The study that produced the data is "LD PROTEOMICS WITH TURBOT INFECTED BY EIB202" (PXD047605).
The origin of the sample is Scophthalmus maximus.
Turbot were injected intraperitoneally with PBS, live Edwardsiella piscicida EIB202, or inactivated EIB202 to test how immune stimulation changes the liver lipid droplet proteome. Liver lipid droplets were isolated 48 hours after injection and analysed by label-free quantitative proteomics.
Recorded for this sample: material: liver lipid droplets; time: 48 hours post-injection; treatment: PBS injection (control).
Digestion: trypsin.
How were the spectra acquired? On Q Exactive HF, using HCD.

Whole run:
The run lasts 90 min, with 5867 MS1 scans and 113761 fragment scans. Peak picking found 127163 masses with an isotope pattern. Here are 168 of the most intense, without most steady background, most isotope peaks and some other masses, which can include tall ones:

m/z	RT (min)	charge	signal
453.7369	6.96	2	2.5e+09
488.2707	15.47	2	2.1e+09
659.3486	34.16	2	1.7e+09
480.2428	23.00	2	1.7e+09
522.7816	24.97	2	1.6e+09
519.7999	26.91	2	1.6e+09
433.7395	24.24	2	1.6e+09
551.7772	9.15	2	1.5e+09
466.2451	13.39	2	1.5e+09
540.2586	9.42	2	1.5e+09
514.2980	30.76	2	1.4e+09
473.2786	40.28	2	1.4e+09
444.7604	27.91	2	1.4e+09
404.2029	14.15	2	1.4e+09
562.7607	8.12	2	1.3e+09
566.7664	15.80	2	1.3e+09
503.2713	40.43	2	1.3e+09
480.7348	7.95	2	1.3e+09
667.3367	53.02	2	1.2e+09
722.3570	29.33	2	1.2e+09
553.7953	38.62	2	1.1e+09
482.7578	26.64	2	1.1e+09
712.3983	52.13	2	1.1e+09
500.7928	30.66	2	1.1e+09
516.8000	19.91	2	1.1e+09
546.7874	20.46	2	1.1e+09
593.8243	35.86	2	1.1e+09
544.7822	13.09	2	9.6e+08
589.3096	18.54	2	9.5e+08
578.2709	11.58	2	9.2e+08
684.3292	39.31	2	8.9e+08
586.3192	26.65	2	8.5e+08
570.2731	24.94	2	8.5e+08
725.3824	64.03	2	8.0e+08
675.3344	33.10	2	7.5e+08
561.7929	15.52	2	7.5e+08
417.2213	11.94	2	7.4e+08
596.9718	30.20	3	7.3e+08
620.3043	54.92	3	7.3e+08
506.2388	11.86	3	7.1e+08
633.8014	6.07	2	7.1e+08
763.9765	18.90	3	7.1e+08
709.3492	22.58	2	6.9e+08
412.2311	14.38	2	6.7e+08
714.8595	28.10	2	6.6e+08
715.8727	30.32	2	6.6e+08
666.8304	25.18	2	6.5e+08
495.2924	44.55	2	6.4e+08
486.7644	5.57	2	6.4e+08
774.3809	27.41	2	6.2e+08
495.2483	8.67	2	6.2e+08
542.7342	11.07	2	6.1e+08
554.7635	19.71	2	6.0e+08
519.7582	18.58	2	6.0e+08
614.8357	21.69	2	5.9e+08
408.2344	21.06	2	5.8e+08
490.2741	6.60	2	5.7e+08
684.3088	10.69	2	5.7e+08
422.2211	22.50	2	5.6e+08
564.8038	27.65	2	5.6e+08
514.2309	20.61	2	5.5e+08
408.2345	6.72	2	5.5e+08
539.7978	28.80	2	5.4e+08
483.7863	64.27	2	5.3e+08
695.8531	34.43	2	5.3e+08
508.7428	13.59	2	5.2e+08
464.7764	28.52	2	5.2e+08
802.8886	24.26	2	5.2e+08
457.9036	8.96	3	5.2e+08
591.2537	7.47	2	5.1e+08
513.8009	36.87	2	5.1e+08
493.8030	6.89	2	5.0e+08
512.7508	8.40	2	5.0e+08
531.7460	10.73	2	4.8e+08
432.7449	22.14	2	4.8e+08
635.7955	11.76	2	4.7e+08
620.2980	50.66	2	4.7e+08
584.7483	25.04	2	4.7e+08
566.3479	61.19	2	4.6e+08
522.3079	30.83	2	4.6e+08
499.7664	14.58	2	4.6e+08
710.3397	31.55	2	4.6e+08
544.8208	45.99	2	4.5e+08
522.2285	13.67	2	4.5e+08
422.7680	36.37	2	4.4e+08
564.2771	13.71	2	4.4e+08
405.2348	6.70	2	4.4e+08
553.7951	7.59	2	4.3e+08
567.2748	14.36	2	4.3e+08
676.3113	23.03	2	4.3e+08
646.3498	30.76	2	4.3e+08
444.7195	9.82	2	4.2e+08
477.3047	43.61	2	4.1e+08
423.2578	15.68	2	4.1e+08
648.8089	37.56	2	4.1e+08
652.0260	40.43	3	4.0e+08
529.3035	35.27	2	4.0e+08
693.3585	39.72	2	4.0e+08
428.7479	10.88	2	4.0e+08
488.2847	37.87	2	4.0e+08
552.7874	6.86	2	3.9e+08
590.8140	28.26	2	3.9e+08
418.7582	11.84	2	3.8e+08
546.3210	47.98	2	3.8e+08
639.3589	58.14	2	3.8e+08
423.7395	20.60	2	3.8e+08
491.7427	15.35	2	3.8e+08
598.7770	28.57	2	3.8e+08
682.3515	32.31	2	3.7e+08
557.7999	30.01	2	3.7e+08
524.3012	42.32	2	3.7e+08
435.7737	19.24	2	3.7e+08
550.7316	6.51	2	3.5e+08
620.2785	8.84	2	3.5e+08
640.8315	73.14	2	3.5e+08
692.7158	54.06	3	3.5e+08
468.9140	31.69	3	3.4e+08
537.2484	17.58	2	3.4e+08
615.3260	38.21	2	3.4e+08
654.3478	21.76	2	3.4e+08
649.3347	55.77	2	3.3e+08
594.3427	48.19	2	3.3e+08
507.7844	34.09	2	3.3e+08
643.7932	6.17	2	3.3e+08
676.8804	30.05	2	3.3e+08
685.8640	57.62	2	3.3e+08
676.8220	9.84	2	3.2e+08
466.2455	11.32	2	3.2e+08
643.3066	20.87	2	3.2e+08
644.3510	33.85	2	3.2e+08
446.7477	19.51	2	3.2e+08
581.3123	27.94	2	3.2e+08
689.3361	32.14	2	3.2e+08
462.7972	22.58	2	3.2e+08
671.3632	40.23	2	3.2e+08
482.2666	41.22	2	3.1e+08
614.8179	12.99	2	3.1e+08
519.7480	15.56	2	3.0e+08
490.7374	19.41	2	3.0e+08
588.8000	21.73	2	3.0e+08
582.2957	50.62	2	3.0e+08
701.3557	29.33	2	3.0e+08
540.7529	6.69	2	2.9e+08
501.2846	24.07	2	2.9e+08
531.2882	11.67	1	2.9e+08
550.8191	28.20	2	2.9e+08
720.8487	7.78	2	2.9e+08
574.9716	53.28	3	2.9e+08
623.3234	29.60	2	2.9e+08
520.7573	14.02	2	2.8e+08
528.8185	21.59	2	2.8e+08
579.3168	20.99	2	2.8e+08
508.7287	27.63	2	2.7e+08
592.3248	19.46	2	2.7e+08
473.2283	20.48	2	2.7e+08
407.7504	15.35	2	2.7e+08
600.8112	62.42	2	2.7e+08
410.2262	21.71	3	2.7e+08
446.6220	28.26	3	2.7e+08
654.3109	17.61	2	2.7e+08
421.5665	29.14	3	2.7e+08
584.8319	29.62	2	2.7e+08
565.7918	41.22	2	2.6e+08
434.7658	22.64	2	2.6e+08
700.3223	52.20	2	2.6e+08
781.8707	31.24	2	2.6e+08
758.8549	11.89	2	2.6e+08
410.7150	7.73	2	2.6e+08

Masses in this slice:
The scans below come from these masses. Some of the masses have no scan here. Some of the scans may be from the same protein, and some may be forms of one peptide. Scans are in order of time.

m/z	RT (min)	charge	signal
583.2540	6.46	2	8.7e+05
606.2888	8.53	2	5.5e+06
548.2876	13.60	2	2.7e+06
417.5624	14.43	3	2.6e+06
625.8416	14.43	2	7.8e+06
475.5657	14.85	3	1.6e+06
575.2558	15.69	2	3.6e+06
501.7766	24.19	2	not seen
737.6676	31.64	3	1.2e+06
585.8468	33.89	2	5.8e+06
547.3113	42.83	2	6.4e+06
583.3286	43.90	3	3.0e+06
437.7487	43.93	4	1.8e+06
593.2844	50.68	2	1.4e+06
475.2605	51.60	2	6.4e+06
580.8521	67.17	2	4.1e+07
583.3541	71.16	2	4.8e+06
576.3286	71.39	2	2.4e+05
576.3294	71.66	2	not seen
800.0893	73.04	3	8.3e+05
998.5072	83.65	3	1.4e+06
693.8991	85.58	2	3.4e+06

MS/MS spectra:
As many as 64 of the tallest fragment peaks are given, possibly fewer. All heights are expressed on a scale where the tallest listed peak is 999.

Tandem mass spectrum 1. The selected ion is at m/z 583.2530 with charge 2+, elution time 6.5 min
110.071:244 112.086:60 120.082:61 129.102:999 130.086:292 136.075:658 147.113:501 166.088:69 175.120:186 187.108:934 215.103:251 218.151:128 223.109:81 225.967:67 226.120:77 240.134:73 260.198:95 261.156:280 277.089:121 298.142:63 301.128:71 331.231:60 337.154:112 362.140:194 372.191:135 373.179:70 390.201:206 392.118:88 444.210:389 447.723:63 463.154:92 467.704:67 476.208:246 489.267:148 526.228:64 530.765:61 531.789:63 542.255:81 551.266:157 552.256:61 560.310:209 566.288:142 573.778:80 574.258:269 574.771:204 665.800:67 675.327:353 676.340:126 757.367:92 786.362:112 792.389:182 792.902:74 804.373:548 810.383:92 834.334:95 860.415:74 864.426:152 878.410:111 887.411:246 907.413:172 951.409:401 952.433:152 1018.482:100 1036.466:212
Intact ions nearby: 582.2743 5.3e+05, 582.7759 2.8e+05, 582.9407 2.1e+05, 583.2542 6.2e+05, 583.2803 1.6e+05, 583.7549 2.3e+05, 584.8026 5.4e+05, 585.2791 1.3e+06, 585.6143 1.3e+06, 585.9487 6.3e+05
Top candidate: DVM(ox)EDAVENK
Assignment confidence: highly likely, 90%
From: Syntaxin binding protein 3 (stxbp3, A0A8D3DK79)
Annotated peaks:
y1-H2O 129.102
y1-NH3 130.086
y1 147.113
a2 187.108
b2 215.103
y2 261.156
b3-CH4SO 298.142
b3 362.140
y3-H2O 372.191
y3 390.201
y8-CH4SO++ 444.210
y8++ 476.208
y4 489.267
y5 560.310
y6 675.327
y7-H2O 786.362
y7 804.373
y8-CH4SO 887.411
y8 951.409

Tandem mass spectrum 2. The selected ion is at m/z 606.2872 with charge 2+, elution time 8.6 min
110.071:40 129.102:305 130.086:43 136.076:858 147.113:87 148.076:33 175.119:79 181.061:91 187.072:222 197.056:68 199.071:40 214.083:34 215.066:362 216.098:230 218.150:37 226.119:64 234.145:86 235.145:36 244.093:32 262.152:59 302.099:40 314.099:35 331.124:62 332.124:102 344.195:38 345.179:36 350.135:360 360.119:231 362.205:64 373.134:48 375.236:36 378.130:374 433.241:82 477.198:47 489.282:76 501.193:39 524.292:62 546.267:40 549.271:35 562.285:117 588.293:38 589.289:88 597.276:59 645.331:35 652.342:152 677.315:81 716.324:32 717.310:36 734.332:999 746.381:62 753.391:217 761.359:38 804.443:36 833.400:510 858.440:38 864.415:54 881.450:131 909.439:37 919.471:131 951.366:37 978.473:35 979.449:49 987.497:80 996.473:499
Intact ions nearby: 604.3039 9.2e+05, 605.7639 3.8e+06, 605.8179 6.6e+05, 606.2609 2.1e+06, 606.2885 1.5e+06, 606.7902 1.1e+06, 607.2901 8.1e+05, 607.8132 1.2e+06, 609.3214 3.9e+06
Top candidate: SQDQTYNLSR
Assignment confidence: almost certain, 99%
From: Syntaxin binding protein 3 (stxbp3, A0A8D3DK79)
Annotated peaks:
Y immonium 136.076
y1 175.119
b2-NH3 199.071
b2 216.098
y2 262.152
b3-NH3 314.099
b3 331.124
y3 375.236
y4 489.282
prec-H2O++ 597.276
y5 652.342
y6 753.391
y7-NH3 864.415
y7 881.450
y8-H2O 978.473
y8-NH3 979.449
y8 996.473
Likely also present: EATYTVEGGQR, charge 2, m/z 605.79; its peaks: y5 546.267, y6 645.331, y7 746.381, y8 909.439

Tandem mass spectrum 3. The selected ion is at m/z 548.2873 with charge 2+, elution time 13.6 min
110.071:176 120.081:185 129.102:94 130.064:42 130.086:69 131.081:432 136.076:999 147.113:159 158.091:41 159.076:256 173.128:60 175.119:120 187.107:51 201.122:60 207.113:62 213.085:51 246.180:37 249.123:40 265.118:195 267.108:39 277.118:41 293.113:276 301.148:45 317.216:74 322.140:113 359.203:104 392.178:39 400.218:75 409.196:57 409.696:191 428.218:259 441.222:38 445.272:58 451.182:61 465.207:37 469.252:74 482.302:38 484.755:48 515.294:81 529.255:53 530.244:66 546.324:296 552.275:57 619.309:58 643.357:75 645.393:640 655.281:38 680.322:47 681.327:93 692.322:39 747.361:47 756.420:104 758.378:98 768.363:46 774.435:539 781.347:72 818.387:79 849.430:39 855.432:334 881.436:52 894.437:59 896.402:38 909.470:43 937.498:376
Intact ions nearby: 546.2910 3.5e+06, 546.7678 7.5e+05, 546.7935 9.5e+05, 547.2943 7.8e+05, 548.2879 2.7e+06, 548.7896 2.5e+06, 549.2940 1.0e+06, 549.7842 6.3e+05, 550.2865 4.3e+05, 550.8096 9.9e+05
Top candidate: SAYEVTQAVK
Assignment confidence: almost certain, 99%
From: Syntaxin binding protein 3 (stxbp3, A0A8D3DK79)
Annotated peaks:
y1-H2O 129.102
y1-NH3 130.086
a2 131.081
Y immonium 136.076
y1 147.113
b2 159.076
int(VT-CO) 173.128
int(VT) 201.122
y2 246.180
int(YE-CO) 265.118
int(YE) 293.113
y3 317.216
b3 322.140
int(VTQA) 400.218
y4 445.272
b4 451.182
y8++ 469.252
y5 546.324
y6 645.393
y7-H2O 756.420
y7 774.435
y8 937.498

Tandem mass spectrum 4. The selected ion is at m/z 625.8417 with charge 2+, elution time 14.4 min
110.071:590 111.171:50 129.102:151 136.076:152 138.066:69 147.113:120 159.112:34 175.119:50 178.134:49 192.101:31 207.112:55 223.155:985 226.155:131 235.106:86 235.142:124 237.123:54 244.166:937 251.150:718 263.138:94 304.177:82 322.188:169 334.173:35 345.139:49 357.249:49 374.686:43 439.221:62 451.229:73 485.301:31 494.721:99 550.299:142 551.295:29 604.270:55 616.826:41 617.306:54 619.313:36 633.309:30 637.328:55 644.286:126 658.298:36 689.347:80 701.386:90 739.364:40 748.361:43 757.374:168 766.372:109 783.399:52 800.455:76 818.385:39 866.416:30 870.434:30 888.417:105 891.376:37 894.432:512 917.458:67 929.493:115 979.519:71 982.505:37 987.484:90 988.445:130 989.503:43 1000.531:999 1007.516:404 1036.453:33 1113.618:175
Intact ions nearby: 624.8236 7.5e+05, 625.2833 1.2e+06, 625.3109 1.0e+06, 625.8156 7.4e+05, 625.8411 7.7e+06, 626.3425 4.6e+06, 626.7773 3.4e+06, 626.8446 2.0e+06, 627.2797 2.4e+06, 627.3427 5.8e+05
Top candidate: HIAEVSEQIPK
Assignment confidence: almost certain, 99%
From: Syntaxin binding protein 3 (stxbp3, A0A8D3DK79)
Annotated peaks:
H immonium 110.071
y1-H2O 129.102
y1 147.113
a2 223.155
y2-H2O 226.155
y2 244.166
b2 251.150
b3-H2O 304.177
b3 322.188
int(SEQ) 345.139
y3 357.249
b7-H2O++ 374.686
b4 451.229
b5 550.299
b6 637.328
y6 701.386
b7-H2O 748.361
b7 766.372
y7 800.455
b8 894.432
y8 929.493
a9 979.519
b9-H2O 989.503
y9 1000.531
b9 1007.516
y10 1113.618

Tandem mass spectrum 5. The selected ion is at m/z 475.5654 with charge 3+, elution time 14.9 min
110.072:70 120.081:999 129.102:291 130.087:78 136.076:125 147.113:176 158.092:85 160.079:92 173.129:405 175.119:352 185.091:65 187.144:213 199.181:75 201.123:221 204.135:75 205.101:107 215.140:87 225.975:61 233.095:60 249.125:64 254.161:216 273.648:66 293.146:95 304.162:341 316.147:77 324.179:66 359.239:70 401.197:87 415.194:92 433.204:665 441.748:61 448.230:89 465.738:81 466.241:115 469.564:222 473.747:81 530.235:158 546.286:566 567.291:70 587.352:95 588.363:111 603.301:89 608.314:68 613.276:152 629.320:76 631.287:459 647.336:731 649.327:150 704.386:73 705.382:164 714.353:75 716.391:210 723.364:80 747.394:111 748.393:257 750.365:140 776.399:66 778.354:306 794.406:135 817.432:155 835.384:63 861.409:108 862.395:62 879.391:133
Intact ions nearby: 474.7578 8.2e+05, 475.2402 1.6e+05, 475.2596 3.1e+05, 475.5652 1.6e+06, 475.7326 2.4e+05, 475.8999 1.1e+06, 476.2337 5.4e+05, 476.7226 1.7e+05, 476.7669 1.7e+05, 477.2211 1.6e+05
Top candidate: RPM(ox)ETFTIEER
Assignment confidence: almost certain, 99%
From: Syntaxin binding protein 3 (stxbp3, A0A8D3DK79)
Annotated peaks:
F immonium 120.081
y1-NH3 158.092
y1 175.119
int(TI-CO) 187.144
int(TI) 215.140
int(TF) 249.125
b2 254.161
y4++ 273.648
y2 304.162
b5++ 316.147
b3 401.197
y3-H2O 415.194
y3 433.204
y7++ 448.230
b4-CH4SO 466.241
prec-H2O+++ 469.564
b4 530.235
y4 546.286
b5-CH4SO 567.291
b5-H2O 613.276
y5-H2O 629.320
b5 631.287
y5 647.336
b6-CH4SO 714.353
a6 750.365
y6-H2O 776.399
b6 778.354
y6 794.406

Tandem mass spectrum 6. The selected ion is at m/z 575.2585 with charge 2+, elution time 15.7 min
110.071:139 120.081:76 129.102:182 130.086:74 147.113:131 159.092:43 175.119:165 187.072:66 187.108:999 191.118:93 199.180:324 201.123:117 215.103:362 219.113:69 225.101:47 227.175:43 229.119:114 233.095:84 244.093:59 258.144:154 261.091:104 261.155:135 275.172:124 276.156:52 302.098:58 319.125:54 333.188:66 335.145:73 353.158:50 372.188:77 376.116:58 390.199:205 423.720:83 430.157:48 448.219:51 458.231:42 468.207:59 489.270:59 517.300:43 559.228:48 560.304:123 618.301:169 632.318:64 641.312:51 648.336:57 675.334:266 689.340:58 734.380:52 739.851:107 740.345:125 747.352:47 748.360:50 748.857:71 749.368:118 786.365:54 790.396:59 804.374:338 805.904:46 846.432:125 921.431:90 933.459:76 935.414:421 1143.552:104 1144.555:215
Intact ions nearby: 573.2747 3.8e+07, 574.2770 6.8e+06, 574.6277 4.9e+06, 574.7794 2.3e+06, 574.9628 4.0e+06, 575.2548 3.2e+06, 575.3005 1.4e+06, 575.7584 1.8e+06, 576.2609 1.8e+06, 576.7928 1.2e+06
Against scan 1, this peptide measures about 15.99 Da lighter. Shared peaks include scan 1's b2, y1, y2, y3, y4, y5, y6 and y7. Moved by the same mass, divided by the ion's charge: scan 1's y8 to 935.414, y8++ to 468.207.
Top candidate: DVMEDAVENK
Assignment confidence: almost certain, 99%
From: Syntaxin binding protein 3 (stxbp3, A0A8D3DK79)
Annotated peaks:
y1-H2O 129.102
y1-NH3 130.086
y1 147.113
int(DA) 187.072
a2 187.108
int(VE-CO) 201.123
b2 215.103
int(VE) 229.119
int(ME-CO) 233.095
int(EN) 244.093
int(ME) 261.091
y2 261.155
y3-H2O 372.188
int(MED) 376.116
y3 390.199
y8++ 468.207
y4 489.270
y5 560.304
y6 675.334
y7-H2O 786.365
y7 804.374
y8 935.414

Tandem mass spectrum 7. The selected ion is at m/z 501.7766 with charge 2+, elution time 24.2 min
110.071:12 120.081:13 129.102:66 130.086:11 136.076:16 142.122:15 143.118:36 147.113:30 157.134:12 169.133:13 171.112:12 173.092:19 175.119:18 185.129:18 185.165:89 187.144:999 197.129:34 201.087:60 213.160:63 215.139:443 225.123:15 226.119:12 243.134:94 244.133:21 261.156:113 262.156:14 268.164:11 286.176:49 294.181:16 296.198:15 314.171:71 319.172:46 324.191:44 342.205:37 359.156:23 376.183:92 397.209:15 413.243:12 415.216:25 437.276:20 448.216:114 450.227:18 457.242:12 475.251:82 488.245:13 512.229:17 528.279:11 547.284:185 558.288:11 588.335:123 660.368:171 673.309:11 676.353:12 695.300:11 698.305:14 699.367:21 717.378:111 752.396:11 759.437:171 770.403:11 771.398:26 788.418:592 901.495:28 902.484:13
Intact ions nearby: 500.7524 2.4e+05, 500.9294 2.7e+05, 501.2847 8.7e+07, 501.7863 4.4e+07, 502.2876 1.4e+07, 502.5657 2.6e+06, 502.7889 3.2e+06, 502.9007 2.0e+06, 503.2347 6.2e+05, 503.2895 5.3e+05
Top candidate: TLAELVDNK
Assignment confidence: almost certain, 99%
From: Syntaxin binding protein 3 (stxbp3, A0A8D3DK79)
Annotated peaks:
y1-H2O 129.102
y1-NH3 130.086
y1 147.113
int(LA-CO) 157.134
int(AE-CO) 173.092
int(LA) 185.129
int(LV-CO) 185.165
a2 187.144
b2-H2O 197.129
int(AE) 201.087
int(LV) 213.160
b2 215.139
y2 261.156
b3-H2O 268.164
b3 286.176
int(LAE) 314.171
y3-NH3 359.156
y3 376.183
b4-H2O 397.209
b4 415.216
y4-H2O 457.242
y4 475.251
y5 588.335
y6-H2O 699.367
y6 717.378
y7-H2O 770.403
y7 788.418
y8 901.495
Likely also present: EIVLVEGSR, charge 2, m/z 501.28; its peaks: y1 175.119, b2 243.134, y3 319.172, b3 342.205, y4 448.216, y5 547.284, y6 660.368, y7 759.437

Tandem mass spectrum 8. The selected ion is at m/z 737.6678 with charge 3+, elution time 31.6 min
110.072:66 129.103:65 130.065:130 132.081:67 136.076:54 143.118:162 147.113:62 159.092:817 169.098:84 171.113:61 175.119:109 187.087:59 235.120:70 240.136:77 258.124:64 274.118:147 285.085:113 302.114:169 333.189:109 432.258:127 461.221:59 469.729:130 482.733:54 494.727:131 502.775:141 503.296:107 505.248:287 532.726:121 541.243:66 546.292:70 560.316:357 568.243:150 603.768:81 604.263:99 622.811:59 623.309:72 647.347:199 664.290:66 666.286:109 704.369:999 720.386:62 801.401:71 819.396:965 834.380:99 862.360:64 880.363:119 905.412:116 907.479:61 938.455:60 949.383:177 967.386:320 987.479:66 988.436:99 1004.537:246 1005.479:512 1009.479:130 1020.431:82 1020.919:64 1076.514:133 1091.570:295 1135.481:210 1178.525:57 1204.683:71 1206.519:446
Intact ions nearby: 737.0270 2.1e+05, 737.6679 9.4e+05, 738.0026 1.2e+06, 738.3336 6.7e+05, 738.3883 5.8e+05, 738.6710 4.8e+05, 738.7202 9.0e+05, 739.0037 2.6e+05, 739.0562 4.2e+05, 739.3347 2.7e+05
Top candidate: DWPHQSESPAAWN(deam)GSGAVSAR
Assignment confidence: almost certain, 99%
From: Syntaxin binding protein 3 (stxbp3, A0A8D3DK79)
Annotated peaks:
H immonium 110.072
int(AV-CO) 143.118
W immonium 159.092
int(PA) 169.098
int(AV) 171.113
y1 175.119
int(PH) 235.120
int(PAA) 240.136
int(AW) 258.124
a2 274.118
b2 302.114
y3 333.189
y4 432.258
y10-NH3++ 494.727
y5 503.296
b9++ 532.726
int(PAAWN(deam)) 541.243
y6 560.316
b10++ 568.243
b11++ 603.768
y13++ 622.811
y13++ M+1 623.309
y7 647.347
b5 664.290
int(PHQSES) 666.286
y8 704.369
y9 819.396
b7 880.363
b8-H2O 949.383
b8 967.386
y10 1005.479
y11 1076.514
b10 1135.481
a11 1178.525
b11 1206.519

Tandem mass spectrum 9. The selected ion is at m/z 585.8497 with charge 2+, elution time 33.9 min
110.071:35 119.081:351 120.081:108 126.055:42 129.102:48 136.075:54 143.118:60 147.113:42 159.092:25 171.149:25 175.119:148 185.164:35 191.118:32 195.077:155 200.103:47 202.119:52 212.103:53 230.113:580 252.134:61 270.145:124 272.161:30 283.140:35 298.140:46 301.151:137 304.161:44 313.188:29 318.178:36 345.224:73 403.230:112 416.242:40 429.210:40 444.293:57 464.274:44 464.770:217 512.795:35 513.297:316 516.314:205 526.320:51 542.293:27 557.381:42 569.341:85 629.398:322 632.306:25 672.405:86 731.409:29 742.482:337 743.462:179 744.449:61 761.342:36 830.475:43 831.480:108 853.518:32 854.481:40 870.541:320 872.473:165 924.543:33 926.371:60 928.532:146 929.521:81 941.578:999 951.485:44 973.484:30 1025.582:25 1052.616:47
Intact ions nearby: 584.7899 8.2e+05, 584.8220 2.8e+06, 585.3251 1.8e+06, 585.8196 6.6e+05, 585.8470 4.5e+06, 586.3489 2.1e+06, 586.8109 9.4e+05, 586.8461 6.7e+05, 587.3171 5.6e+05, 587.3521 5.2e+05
Top candidate: TQAQLLIVER
Assignment confidence: highly likely, 90%
From: Syntaxin binding protein 3 (stxbp3, A0A8D3DK79)
Annotated peaks:
y1 175.119
int(QA) 200.103
a2 202.119
b2-H2O 212.103
b2 230.113
b3-H2O 283.140
b3 301.151
y2 304.161
int(AQL) 313.188
y3 403.230
b4 429.210
y4 516.314
y9-H2O++ 526.320
b5 542.293
y5 629.398
y6 742.482
y7-NH3 853.518
y7 870.541
y8-NH3 924.543
y8 941.578
y9-NH3 1052.616

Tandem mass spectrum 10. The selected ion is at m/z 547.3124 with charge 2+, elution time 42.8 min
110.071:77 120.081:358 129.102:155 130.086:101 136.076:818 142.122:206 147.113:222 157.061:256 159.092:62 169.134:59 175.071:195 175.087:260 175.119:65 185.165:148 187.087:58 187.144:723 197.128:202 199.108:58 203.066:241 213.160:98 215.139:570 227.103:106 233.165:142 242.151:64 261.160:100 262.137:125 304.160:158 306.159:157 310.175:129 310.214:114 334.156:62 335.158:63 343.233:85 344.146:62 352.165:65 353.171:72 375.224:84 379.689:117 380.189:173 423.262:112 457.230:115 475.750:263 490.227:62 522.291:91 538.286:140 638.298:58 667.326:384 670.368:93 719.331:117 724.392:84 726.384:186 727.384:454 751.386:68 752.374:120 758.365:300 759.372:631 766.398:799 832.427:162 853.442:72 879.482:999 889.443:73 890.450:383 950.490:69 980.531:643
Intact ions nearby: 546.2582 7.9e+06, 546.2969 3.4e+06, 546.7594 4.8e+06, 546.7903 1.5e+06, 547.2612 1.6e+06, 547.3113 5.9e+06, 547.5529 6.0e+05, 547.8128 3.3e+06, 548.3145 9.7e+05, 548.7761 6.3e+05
Top candidate: ITIVEDLYK
Assignment confidence: almost certain, 99%
From: Syntaxin binding protein 3 (stxbp3, A0A8D3DK79)
Annotated peaks:
y1-H2O 129.102
y1-NH3 130.086
Y immonium 136.076
y1 147.113
int(IV-CO) 185.165
a2 187.144
b2-H2O 197.128
int(IV) 213.160
b2 215.139
y2 310.175
b3-H2O 310.214
int(VED) 344.146
y3 423.262
int(IVED) 457.230
y4 538.286
y5 667.326
y6 766.398
y7 879.482
y8 980.531
Likely also present: SDYGFFIDK, charge 2, m/z 546.26; its peaks: b2 203.066, y3 375.224, y4 522.291, y6 726.384, y7 889.443

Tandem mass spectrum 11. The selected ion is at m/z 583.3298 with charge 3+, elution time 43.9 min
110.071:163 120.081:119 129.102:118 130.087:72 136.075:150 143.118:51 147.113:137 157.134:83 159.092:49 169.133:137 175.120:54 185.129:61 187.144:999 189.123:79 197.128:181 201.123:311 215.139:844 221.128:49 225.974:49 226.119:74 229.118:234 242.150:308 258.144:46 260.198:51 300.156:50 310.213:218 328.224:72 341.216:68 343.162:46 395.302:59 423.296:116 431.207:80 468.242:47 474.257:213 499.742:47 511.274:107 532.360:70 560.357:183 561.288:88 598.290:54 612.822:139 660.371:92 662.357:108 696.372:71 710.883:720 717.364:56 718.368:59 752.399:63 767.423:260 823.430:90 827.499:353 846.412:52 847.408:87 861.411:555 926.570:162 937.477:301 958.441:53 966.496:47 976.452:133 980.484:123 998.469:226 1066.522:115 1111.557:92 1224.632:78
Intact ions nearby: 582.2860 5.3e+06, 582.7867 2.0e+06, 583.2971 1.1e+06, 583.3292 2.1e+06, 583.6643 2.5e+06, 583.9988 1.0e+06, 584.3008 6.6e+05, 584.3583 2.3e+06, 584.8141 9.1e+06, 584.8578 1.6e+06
Top candidate: TLLPVLLHPYSTHEK
Assignment confidence: almost certain, 99%
From: Syntaxin binding protein 3 (stxbp3, A0A8D3DK79)
Annotated peaks:
H immonium 110.071
y1-H2O 129.102
y1-NH3 130.087
Y immonium 136.075
y1 147.113
a2 187.144
b2-H2O 197.128
b2 215.139
y2-H2O 258.144
b3-H2O 310.213
b3 328.224
int(LLPV) 423.296
y7++ 431.207
y12+++ 474.257
y8++ 499.742
int(PVLLH) 560.357
y10++ 612.822
y11++ 662.357
y12++ 710.883
y13++ 767.423
y7 861.411
y8 998.469
y9 1111.557
y10 1224.632

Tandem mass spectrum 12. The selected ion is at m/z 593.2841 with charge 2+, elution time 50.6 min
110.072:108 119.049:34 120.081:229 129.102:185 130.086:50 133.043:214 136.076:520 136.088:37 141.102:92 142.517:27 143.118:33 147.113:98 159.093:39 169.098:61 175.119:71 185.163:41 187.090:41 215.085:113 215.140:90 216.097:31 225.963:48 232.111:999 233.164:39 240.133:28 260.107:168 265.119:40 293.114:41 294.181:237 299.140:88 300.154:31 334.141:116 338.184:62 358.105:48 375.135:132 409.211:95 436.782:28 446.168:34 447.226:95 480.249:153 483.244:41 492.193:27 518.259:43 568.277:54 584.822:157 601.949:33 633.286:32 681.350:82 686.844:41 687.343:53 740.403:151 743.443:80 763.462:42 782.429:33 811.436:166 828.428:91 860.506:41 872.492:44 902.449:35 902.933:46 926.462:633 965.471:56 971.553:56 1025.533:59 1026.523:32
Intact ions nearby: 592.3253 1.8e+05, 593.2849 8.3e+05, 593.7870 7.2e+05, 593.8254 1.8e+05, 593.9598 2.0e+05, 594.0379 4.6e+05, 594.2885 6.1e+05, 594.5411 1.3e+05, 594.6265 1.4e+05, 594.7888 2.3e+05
Top candidate: C(cam)VDAFIADFK
Assignment confidence: almost certain, 99%
From: Syntaxin binding protein 3 (stxbp3, A0A8D3DK79)
Annotated peaks:
F immonium 120.081
y1-H2O 129.102
y1-NH3 130.086
a1 133.043
y1 147.113
a2 232.111
b2 260.107
y2 294.181
int(IAD) 300.154
int(DAF) 334.141
b3 375.135
y3 409.211
b4 446.168
int(DAFI) 447.226
y4 480.249
y6 740.403
y7 811.436
y8 926.462
y9 1025.533

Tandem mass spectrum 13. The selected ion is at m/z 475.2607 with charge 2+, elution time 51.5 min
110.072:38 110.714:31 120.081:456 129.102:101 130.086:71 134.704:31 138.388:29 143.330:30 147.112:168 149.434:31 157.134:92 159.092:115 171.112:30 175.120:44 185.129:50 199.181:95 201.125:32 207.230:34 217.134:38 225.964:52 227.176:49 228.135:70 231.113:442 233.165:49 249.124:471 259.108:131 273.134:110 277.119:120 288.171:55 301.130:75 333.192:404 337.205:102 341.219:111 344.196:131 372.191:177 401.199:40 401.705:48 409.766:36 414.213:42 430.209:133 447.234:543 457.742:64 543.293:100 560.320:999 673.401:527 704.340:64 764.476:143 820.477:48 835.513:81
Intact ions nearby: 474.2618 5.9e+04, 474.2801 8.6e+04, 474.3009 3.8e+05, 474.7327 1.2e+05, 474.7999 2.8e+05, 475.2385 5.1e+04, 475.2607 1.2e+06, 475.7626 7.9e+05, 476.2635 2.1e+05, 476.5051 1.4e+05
Top candidate: EFILNWK
Assignment confidence: almost certain, 99%
From: Syntaxin binding protein 3 (stxbp3, A0A8D3DK79)
Annotated peaks:
F immonium 120.081
y1-H2O 129.102
y1-NH3 130.086
y1 147.112
W immonium 159.092
int(IL-CO) 199.181
int(IL) 227.176
int(LN) 228.135
a2 249.124
b2-H2O 259.108
int(NW-CO) 273.134
b2 277.119
int(NW) 301.130
y2 333.192
y5++ 337.205
int(ILN) 341.219
b3-H2O 372.191
int(LNW) 414.213
y3-NH3 430.209
y3 447.234
y4-NH3 543.293
y4 560.320
y5 673.401
y6 820.477

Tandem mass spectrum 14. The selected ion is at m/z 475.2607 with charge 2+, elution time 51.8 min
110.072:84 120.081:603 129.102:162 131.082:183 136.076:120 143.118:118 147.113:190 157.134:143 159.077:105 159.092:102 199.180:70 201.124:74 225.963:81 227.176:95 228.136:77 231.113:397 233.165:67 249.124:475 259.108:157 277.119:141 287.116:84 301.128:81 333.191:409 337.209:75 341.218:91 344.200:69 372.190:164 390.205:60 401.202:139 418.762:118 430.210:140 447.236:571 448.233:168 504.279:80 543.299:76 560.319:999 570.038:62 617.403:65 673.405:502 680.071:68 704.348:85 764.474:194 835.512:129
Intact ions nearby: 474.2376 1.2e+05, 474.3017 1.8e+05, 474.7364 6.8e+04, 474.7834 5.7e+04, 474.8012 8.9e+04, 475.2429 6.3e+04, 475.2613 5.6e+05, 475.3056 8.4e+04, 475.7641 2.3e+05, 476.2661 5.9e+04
The same precursor as scan 13 and at about the same time. The peaks in common include that scan's b2, y1, y2, y3, y4, y5 and y5++.
Top candidate: EFILNWK
Assignment confidence: almost certain, 99%
From: Syntaxin binding protein 3 (stxbp3, A0A8D3DK79)
Annotated peaks:
F immonium 120.081
y1-H2O 129.102
y1 147.113
W immonium 159.092
int(IL-CO) 199.180
int(IL) 227.176
int(LN) 228.136
a2 249.124
b2-H2O 259.108
b2 277.119
int(NW) 301.128
y2 333.191
y5++ 337.209
int(ILN) 341.218
b3-H2O 372.190
b3 390.205
y3-NH3 430.210
y3 447.236
y4-NH3 543.299
y4 560.319
y5 673.405

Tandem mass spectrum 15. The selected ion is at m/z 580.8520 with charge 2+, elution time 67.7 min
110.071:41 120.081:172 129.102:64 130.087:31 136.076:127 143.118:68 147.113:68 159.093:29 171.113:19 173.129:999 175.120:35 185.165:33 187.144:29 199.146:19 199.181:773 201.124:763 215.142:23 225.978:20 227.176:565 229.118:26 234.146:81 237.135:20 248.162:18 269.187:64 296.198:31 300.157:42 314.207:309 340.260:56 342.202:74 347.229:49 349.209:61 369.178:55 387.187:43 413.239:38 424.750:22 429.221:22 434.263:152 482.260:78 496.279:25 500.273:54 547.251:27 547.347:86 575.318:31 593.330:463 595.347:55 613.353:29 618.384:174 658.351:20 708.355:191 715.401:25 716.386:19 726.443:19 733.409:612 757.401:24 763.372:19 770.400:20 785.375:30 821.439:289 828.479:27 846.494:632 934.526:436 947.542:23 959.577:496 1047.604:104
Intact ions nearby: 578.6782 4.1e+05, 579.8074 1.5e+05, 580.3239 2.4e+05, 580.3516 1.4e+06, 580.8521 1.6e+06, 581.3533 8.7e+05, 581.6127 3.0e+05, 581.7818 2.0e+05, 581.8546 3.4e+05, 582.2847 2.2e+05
Top candidate: SLLLDALSLSK picked at isotope +1
Assignment confidence: highly likely, 90%
From: Proline dehydrogenase (prodh2, A0A8D3B252)
Annotated peaks:
y1-H2O 129.102
y1-NH3 130.087
y1 147.113
a2 173.129
int(LL-CO) 199.181
b2 201.124
int(LL) 227.176
int(LD) 229.118
y2 234.146
b3-H2O 296.198
int(LDA) 300.157
b3 314.207
int(LLL) 340.260
int(LLD) 342.202
y3 347.229
int(DALS) 387.187
int(LLDA) 413.239
y4 434.263
y5 547.347
b6-H2O 595.347
b6 613.353
y6 618.384
y7-H2O 715.401
y7-NH3 716.386
b7 726.443
y7 733.409
y8-H2O 828.479
y8 846.494
y9 959.577

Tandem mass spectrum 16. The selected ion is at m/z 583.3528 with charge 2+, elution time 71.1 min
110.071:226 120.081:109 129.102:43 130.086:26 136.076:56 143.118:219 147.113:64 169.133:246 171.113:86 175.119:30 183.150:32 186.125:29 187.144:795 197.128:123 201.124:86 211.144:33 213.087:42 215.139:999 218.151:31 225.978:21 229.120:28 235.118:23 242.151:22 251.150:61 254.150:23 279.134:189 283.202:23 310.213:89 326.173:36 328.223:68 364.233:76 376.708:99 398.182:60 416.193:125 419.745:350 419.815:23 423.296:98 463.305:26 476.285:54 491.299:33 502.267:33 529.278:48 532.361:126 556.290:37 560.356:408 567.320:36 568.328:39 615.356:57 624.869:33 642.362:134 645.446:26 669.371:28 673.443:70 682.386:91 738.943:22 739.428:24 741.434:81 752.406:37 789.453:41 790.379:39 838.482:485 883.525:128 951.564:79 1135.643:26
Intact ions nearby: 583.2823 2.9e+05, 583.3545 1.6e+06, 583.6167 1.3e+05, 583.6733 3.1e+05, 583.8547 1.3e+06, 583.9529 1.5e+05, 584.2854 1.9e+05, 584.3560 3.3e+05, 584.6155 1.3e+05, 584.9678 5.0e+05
Relative to scan 11, the neutral mass is about 582.28 Da lighter. Recurring here: scan 11's b2 and b3. Moved by the same mass, divided by the ion's charge: scan 11's y7 to 279.134 (y2 here), y8 to 416.193 (y3 here), y9 to 529.278 (y4 here), y10 to 642.362 (y5 here), y12++ to 419.745 (y7++ here).
Top candidate: TLLPVLLHPY
Assignment confidence: almost certain, 99%
From: Syntaxin binding protein 3 (stxbp3, A0A8D3DK79)
Annotated peaks:
H immonium 110.071
Y immonium 136.076
int(LP-CO) 183.150
a2 187.144
b2-H2O 197.128
int(LP) 211.144
b2 215.139
int(HP) 235.118
int(LH) 251.150
y2 279.134
b3-H2O 310.213
b3 328.223
int(LLH) 364.233
y3-H2O 398.182
y3 416.193
y7++ 419.745
int(LLPV) 423.296
int(VLLH) 463.305
y8++ 476.285
y4 529.278
int(PVLLH) 560.356
y5 642.362
y6 741.434
y7 838.482
y8 951.564

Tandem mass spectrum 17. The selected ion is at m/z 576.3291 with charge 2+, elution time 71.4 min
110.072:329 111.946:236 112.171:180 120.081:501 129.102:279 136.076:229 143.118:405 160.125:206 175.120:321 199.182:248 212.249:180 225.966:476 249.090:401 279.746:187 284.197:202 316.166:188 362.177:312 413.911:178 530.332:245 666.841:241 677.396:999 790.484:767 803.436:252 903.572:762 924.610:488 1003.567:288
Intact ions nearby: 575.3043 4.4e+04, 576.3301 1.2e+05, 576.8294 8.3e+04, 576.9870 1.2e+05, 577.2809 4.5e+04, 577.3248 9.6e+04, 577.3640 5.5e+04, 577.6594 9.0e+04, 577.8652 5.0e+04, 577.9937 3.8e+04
Top candidate: M(ox)TLLFEILR
Assignment confidence: almost certain, 99%
From: DNA helicase (F2P81_007686, A0A6A4T8Q5)
Annotated peaks:
F immonium 120.081
y1 175.120
b2 249.090
b3 362.177
y4 530.332
y5 677.396
y6 790.484
y7 903.572

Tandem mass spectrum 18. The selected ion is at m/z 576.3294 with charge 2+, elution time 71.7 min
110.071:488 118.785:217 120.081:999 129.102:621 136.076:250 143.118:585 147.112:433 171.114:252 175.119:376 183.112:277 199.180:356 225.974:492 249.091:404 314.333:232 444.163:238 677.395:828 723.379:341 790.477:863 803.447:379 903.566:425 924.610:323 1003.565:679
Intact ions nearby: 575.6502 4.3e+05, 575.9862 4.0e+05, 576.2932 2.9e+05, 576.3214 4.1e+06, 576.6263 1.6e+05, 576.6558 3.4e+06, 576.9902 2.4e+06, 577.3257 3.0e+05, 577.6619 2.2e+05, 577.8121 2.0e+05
Same precursor as scan 17 and at about the same time. Shared peaks include scan 17's b2, y1, y5, y6 and y7.
Top candidate: M(ox)TLLFEILR
Assignment confidence: almost certain, 99%
From: DNA helicase (F2P81_007686, A0A6A4T8Q5)
Annotated peaks:
F immonium 120.081
y1 175.119
b2 249.091
y5 677.395
y6 790.477
y7 903.566

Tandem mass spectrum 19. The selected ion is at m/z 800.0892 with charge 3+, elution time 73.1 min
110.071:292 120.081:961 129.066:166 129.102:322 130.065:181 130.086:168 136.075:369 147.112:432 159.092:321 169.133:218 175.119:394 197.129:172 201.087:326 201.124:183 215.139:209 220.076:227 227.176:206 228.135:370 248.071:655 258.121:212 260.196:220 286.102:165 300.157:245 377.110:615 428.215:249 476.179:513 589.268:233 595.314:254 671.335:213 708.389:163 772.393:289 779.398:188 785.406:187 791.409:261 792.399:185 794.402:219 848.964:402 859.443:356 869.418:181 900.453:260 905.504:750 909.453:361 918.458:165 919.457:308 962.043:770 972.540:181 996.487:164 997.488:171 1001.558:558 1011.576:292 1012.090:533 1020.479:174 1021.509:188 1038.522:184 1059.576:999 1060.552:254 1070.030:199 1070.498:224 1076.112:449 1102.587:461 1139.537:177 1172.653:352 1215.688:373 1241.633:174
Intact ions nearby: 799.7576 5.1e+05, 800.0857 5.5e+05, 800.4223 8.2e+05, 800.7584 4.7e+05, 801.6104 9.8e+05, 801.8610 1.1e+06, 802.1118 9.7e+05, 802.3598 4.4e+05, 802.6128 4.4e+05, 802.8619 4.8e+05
Top candidate: SC(cam)EVIIGSSHLLTPTSLLDDIK
Assignment confidence: almost certain, 99%
From: Syntaxin binding protein 3 (stxbp3, A0A8D3DK79)
Annotated peaks:
H immonium 110.071
y1-H2O 129.102
y1-NH3 130.086
y1 147.112
a2 220.076
b2 248.071
y2 260.196
int(TPT) 300.157
b3 377.110
b4 476.179
b5 589.268
prec-NH3+++ 794.402
y16++ 848.964
y17++ 905.504
y18++ 962.043
y9 1001.558
y19++ 1011.576
b20++ 1070.030
b10 1070.498
y20++ 1076.112
y10 1102.587
y11 1215.688

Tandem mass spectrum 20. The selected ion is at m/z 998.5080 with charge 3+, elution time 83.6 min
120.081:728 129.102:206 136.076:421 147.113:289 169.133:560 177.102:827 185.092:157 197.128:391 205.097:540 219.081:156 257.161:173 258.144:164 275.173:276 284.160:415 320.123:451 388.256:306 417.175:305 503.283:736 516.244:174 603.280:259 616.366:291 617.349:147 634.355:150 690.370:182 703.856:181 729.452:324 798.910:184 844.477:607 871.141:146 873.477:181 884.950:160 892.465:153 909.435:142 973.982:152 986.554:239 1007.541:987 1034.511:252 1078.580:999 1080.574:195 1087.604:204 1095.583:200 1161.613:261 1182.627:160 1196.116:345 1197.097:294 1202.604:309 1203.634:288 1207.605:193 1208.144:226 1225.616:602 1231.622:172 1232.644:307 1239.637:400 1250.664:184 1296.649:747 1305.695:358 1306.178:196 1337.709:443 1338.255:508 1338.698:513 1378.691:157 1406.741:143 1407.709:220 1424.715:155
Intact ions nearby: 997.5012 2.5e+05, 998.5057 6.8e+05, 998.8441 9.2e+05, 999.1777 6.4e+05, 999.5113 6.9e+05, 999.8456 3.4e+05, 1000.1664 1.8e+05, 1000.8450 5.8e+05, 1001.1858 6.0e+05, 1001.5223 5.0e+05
Top candidate: GFDPVSPILHELTYQAM(ox)AYDLIDIQK
Assignment confidence: almost certain, 99%
From: Syntaxin binding protein 3 (stxbp3, A0A8D3DK79)
Annotated peaks:
F immonium 120.081
y1-H2O 129.102
Y immonium 136.076
y1 147.113
int(PV-CO) 169.133
a2 177.102
int(SP) 185.092
int(PV) 197.128
b2 205.097
int(AM(ox)) 219.081
y2-H2O 257.161
y2-NH3 258.144
y2 275.173
int(PVS) 284.160
b3 320.123
y3 388.256
b4 417.175
y4 503.283
b5 516.244
b6 603.280
y5 616.366
y6 729.452
y7 844.477
b16++ 884.950
y15-H2O++ 892.465
y8 1007.541
y17++ 1034.511
y9 1078.580
y10-CH4SO 1161.613
y20++ 1196.116
y10-H2O 1207.605
y10 1225.616
y21++ 1239.637
y11 1296.649
b12 1305.695
y23++ 1337.709
b13 1406.741
y12 1424.715

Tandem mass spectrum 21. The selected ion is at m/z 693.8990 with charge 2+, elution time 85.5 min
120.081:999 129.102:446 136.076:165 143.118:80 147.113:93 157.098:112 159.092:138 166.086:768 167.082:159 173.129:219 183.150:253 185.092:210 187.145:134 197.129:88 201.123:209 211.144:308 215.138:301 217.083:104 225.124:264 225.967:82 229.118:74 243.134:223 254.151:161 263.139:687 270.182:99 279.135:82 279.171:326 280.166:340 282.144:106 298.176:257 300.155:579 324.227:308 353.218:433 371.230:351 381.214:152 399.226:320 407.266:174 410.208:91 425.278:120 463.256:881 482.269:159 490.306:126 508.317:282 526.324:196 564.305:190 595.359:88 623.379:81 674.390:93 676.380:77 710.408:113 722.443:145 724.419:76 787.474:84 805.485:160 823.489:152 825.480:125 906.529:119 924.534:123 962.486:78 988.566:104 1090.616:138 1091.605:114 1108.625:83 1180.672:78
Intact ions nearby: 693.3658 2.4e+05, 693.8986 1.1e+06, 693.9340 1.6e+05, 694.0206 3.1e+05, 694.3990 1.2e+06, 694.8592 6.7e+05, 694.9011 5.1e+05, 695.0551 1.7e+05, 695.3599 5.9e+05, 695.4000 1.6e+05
Top candidate: ELGVPIITTPSLF
Assignment confidence: almost certain, 99%
From: Syntaxin binding protein 3 (stxbp3, A0A8D3DK79)
Annotated peaks:
F immonium 120.081
int(GV-CO) 129.102
int(GV) 157.098
y1 166.086
int(PS-H2O) 167.082
int(SL-CO) 173.129
int(PI-CO) 183.150
int(PS) 185.092
int(VP) 197.129
int(SL) 201.123
int(PI) 211.144
a2 215.138
b2-H2O 225.124
b2 243.134
int(GVP) 254.151
int(LGV) 270.182
y2 279.171
int(PSL-H2O) 280.166
b3-H2O 282.144
int(PSL) 298.176
b3 300.155
int(PII) 324.227
a4 371.230
b4-H2O 381.214
b4 399.226
int(PIIT) 425.278
y4 463.256
int(PIITT) 526.324
y5 564.305
int(PIITTP) 623.379
b7 722.443
b8-H2O 805.485
b8 823.489
b9-H2O 906.529
b9 924.534
y9 988.566
b11-H2O 1090.616
b11 1108.625

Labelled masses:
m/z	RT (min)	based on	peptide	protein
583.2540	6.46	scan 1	DVM(ox)EDAVENK	stxbp3
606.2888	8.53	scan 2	SQDQTYNLSR	stxbp3
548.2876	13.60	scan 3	SAYEVTQAVK	stxbp3
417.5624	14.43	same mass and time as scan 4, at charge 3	HIAEVSEQIPK	stxbp3
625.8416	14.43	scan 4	HIAEVSEQIPK	stxbp3
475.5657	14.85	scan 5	RPM(ox)ETFTIEER	stxbp3
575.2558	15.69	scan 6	DVMEDAVENK	stxbp3
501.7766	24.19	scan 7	TLAELVDNK	stxbp3
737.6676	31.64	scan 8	DWPHQSESPAAWN(deam)GSGAVSAR	stxbp3
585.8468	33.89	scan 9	TQAQLLIVER	stxbp3
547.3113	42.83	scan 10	ITIVEDLYK	stxbp3
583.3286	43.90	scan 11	TLLPVLLHPYSTHEK	stxbp3
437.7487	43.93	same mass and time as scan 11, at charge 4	TLLPVLLHPYSTHEK	stxbp3
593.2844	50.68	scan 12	C(cam)VDAFIADFK	stxbp3
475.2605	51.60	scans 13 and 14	EFILNWK	stxbp3
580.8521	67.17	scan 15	SLLLDALSLSK picked at isotope +1	prodh2
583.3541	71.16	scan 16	TLLPVLLHPY	stxbp3
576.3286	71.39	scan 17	M(ox)TLLFEILR	DNA helicase (A0A6A4T8Q5)
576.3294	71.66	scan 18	M(ox)TLLFEILR	DNA helicase (A0A6A4T8Q5)
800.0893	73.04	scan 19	SC(cam)EVIIGSSHLLTPTSLLDDIK	stxbp3
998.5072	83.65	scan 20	GFDPVSPILHELTYQAM(ox)AYDLIDIQK	stxbp3
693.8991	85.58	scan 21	ELGVPIITTPSLF	stxbp3

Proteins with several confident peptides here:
- Scans 1, 2, 3, 4, 5, 6, 7, 8, 9, 10, 11, 12, 13, 14, 16, 19, 20 and 21: 16 peptides of Syntaxin binding protein 3 (stxbp3, A0A8D3DK79). These scans cover residues 62-70, 90-99, 205-213, 230-265, 296-306, 389-403, 436-455, 465-474, 481-490, 495-515, 547-578 and 583-593 of its 596 residues.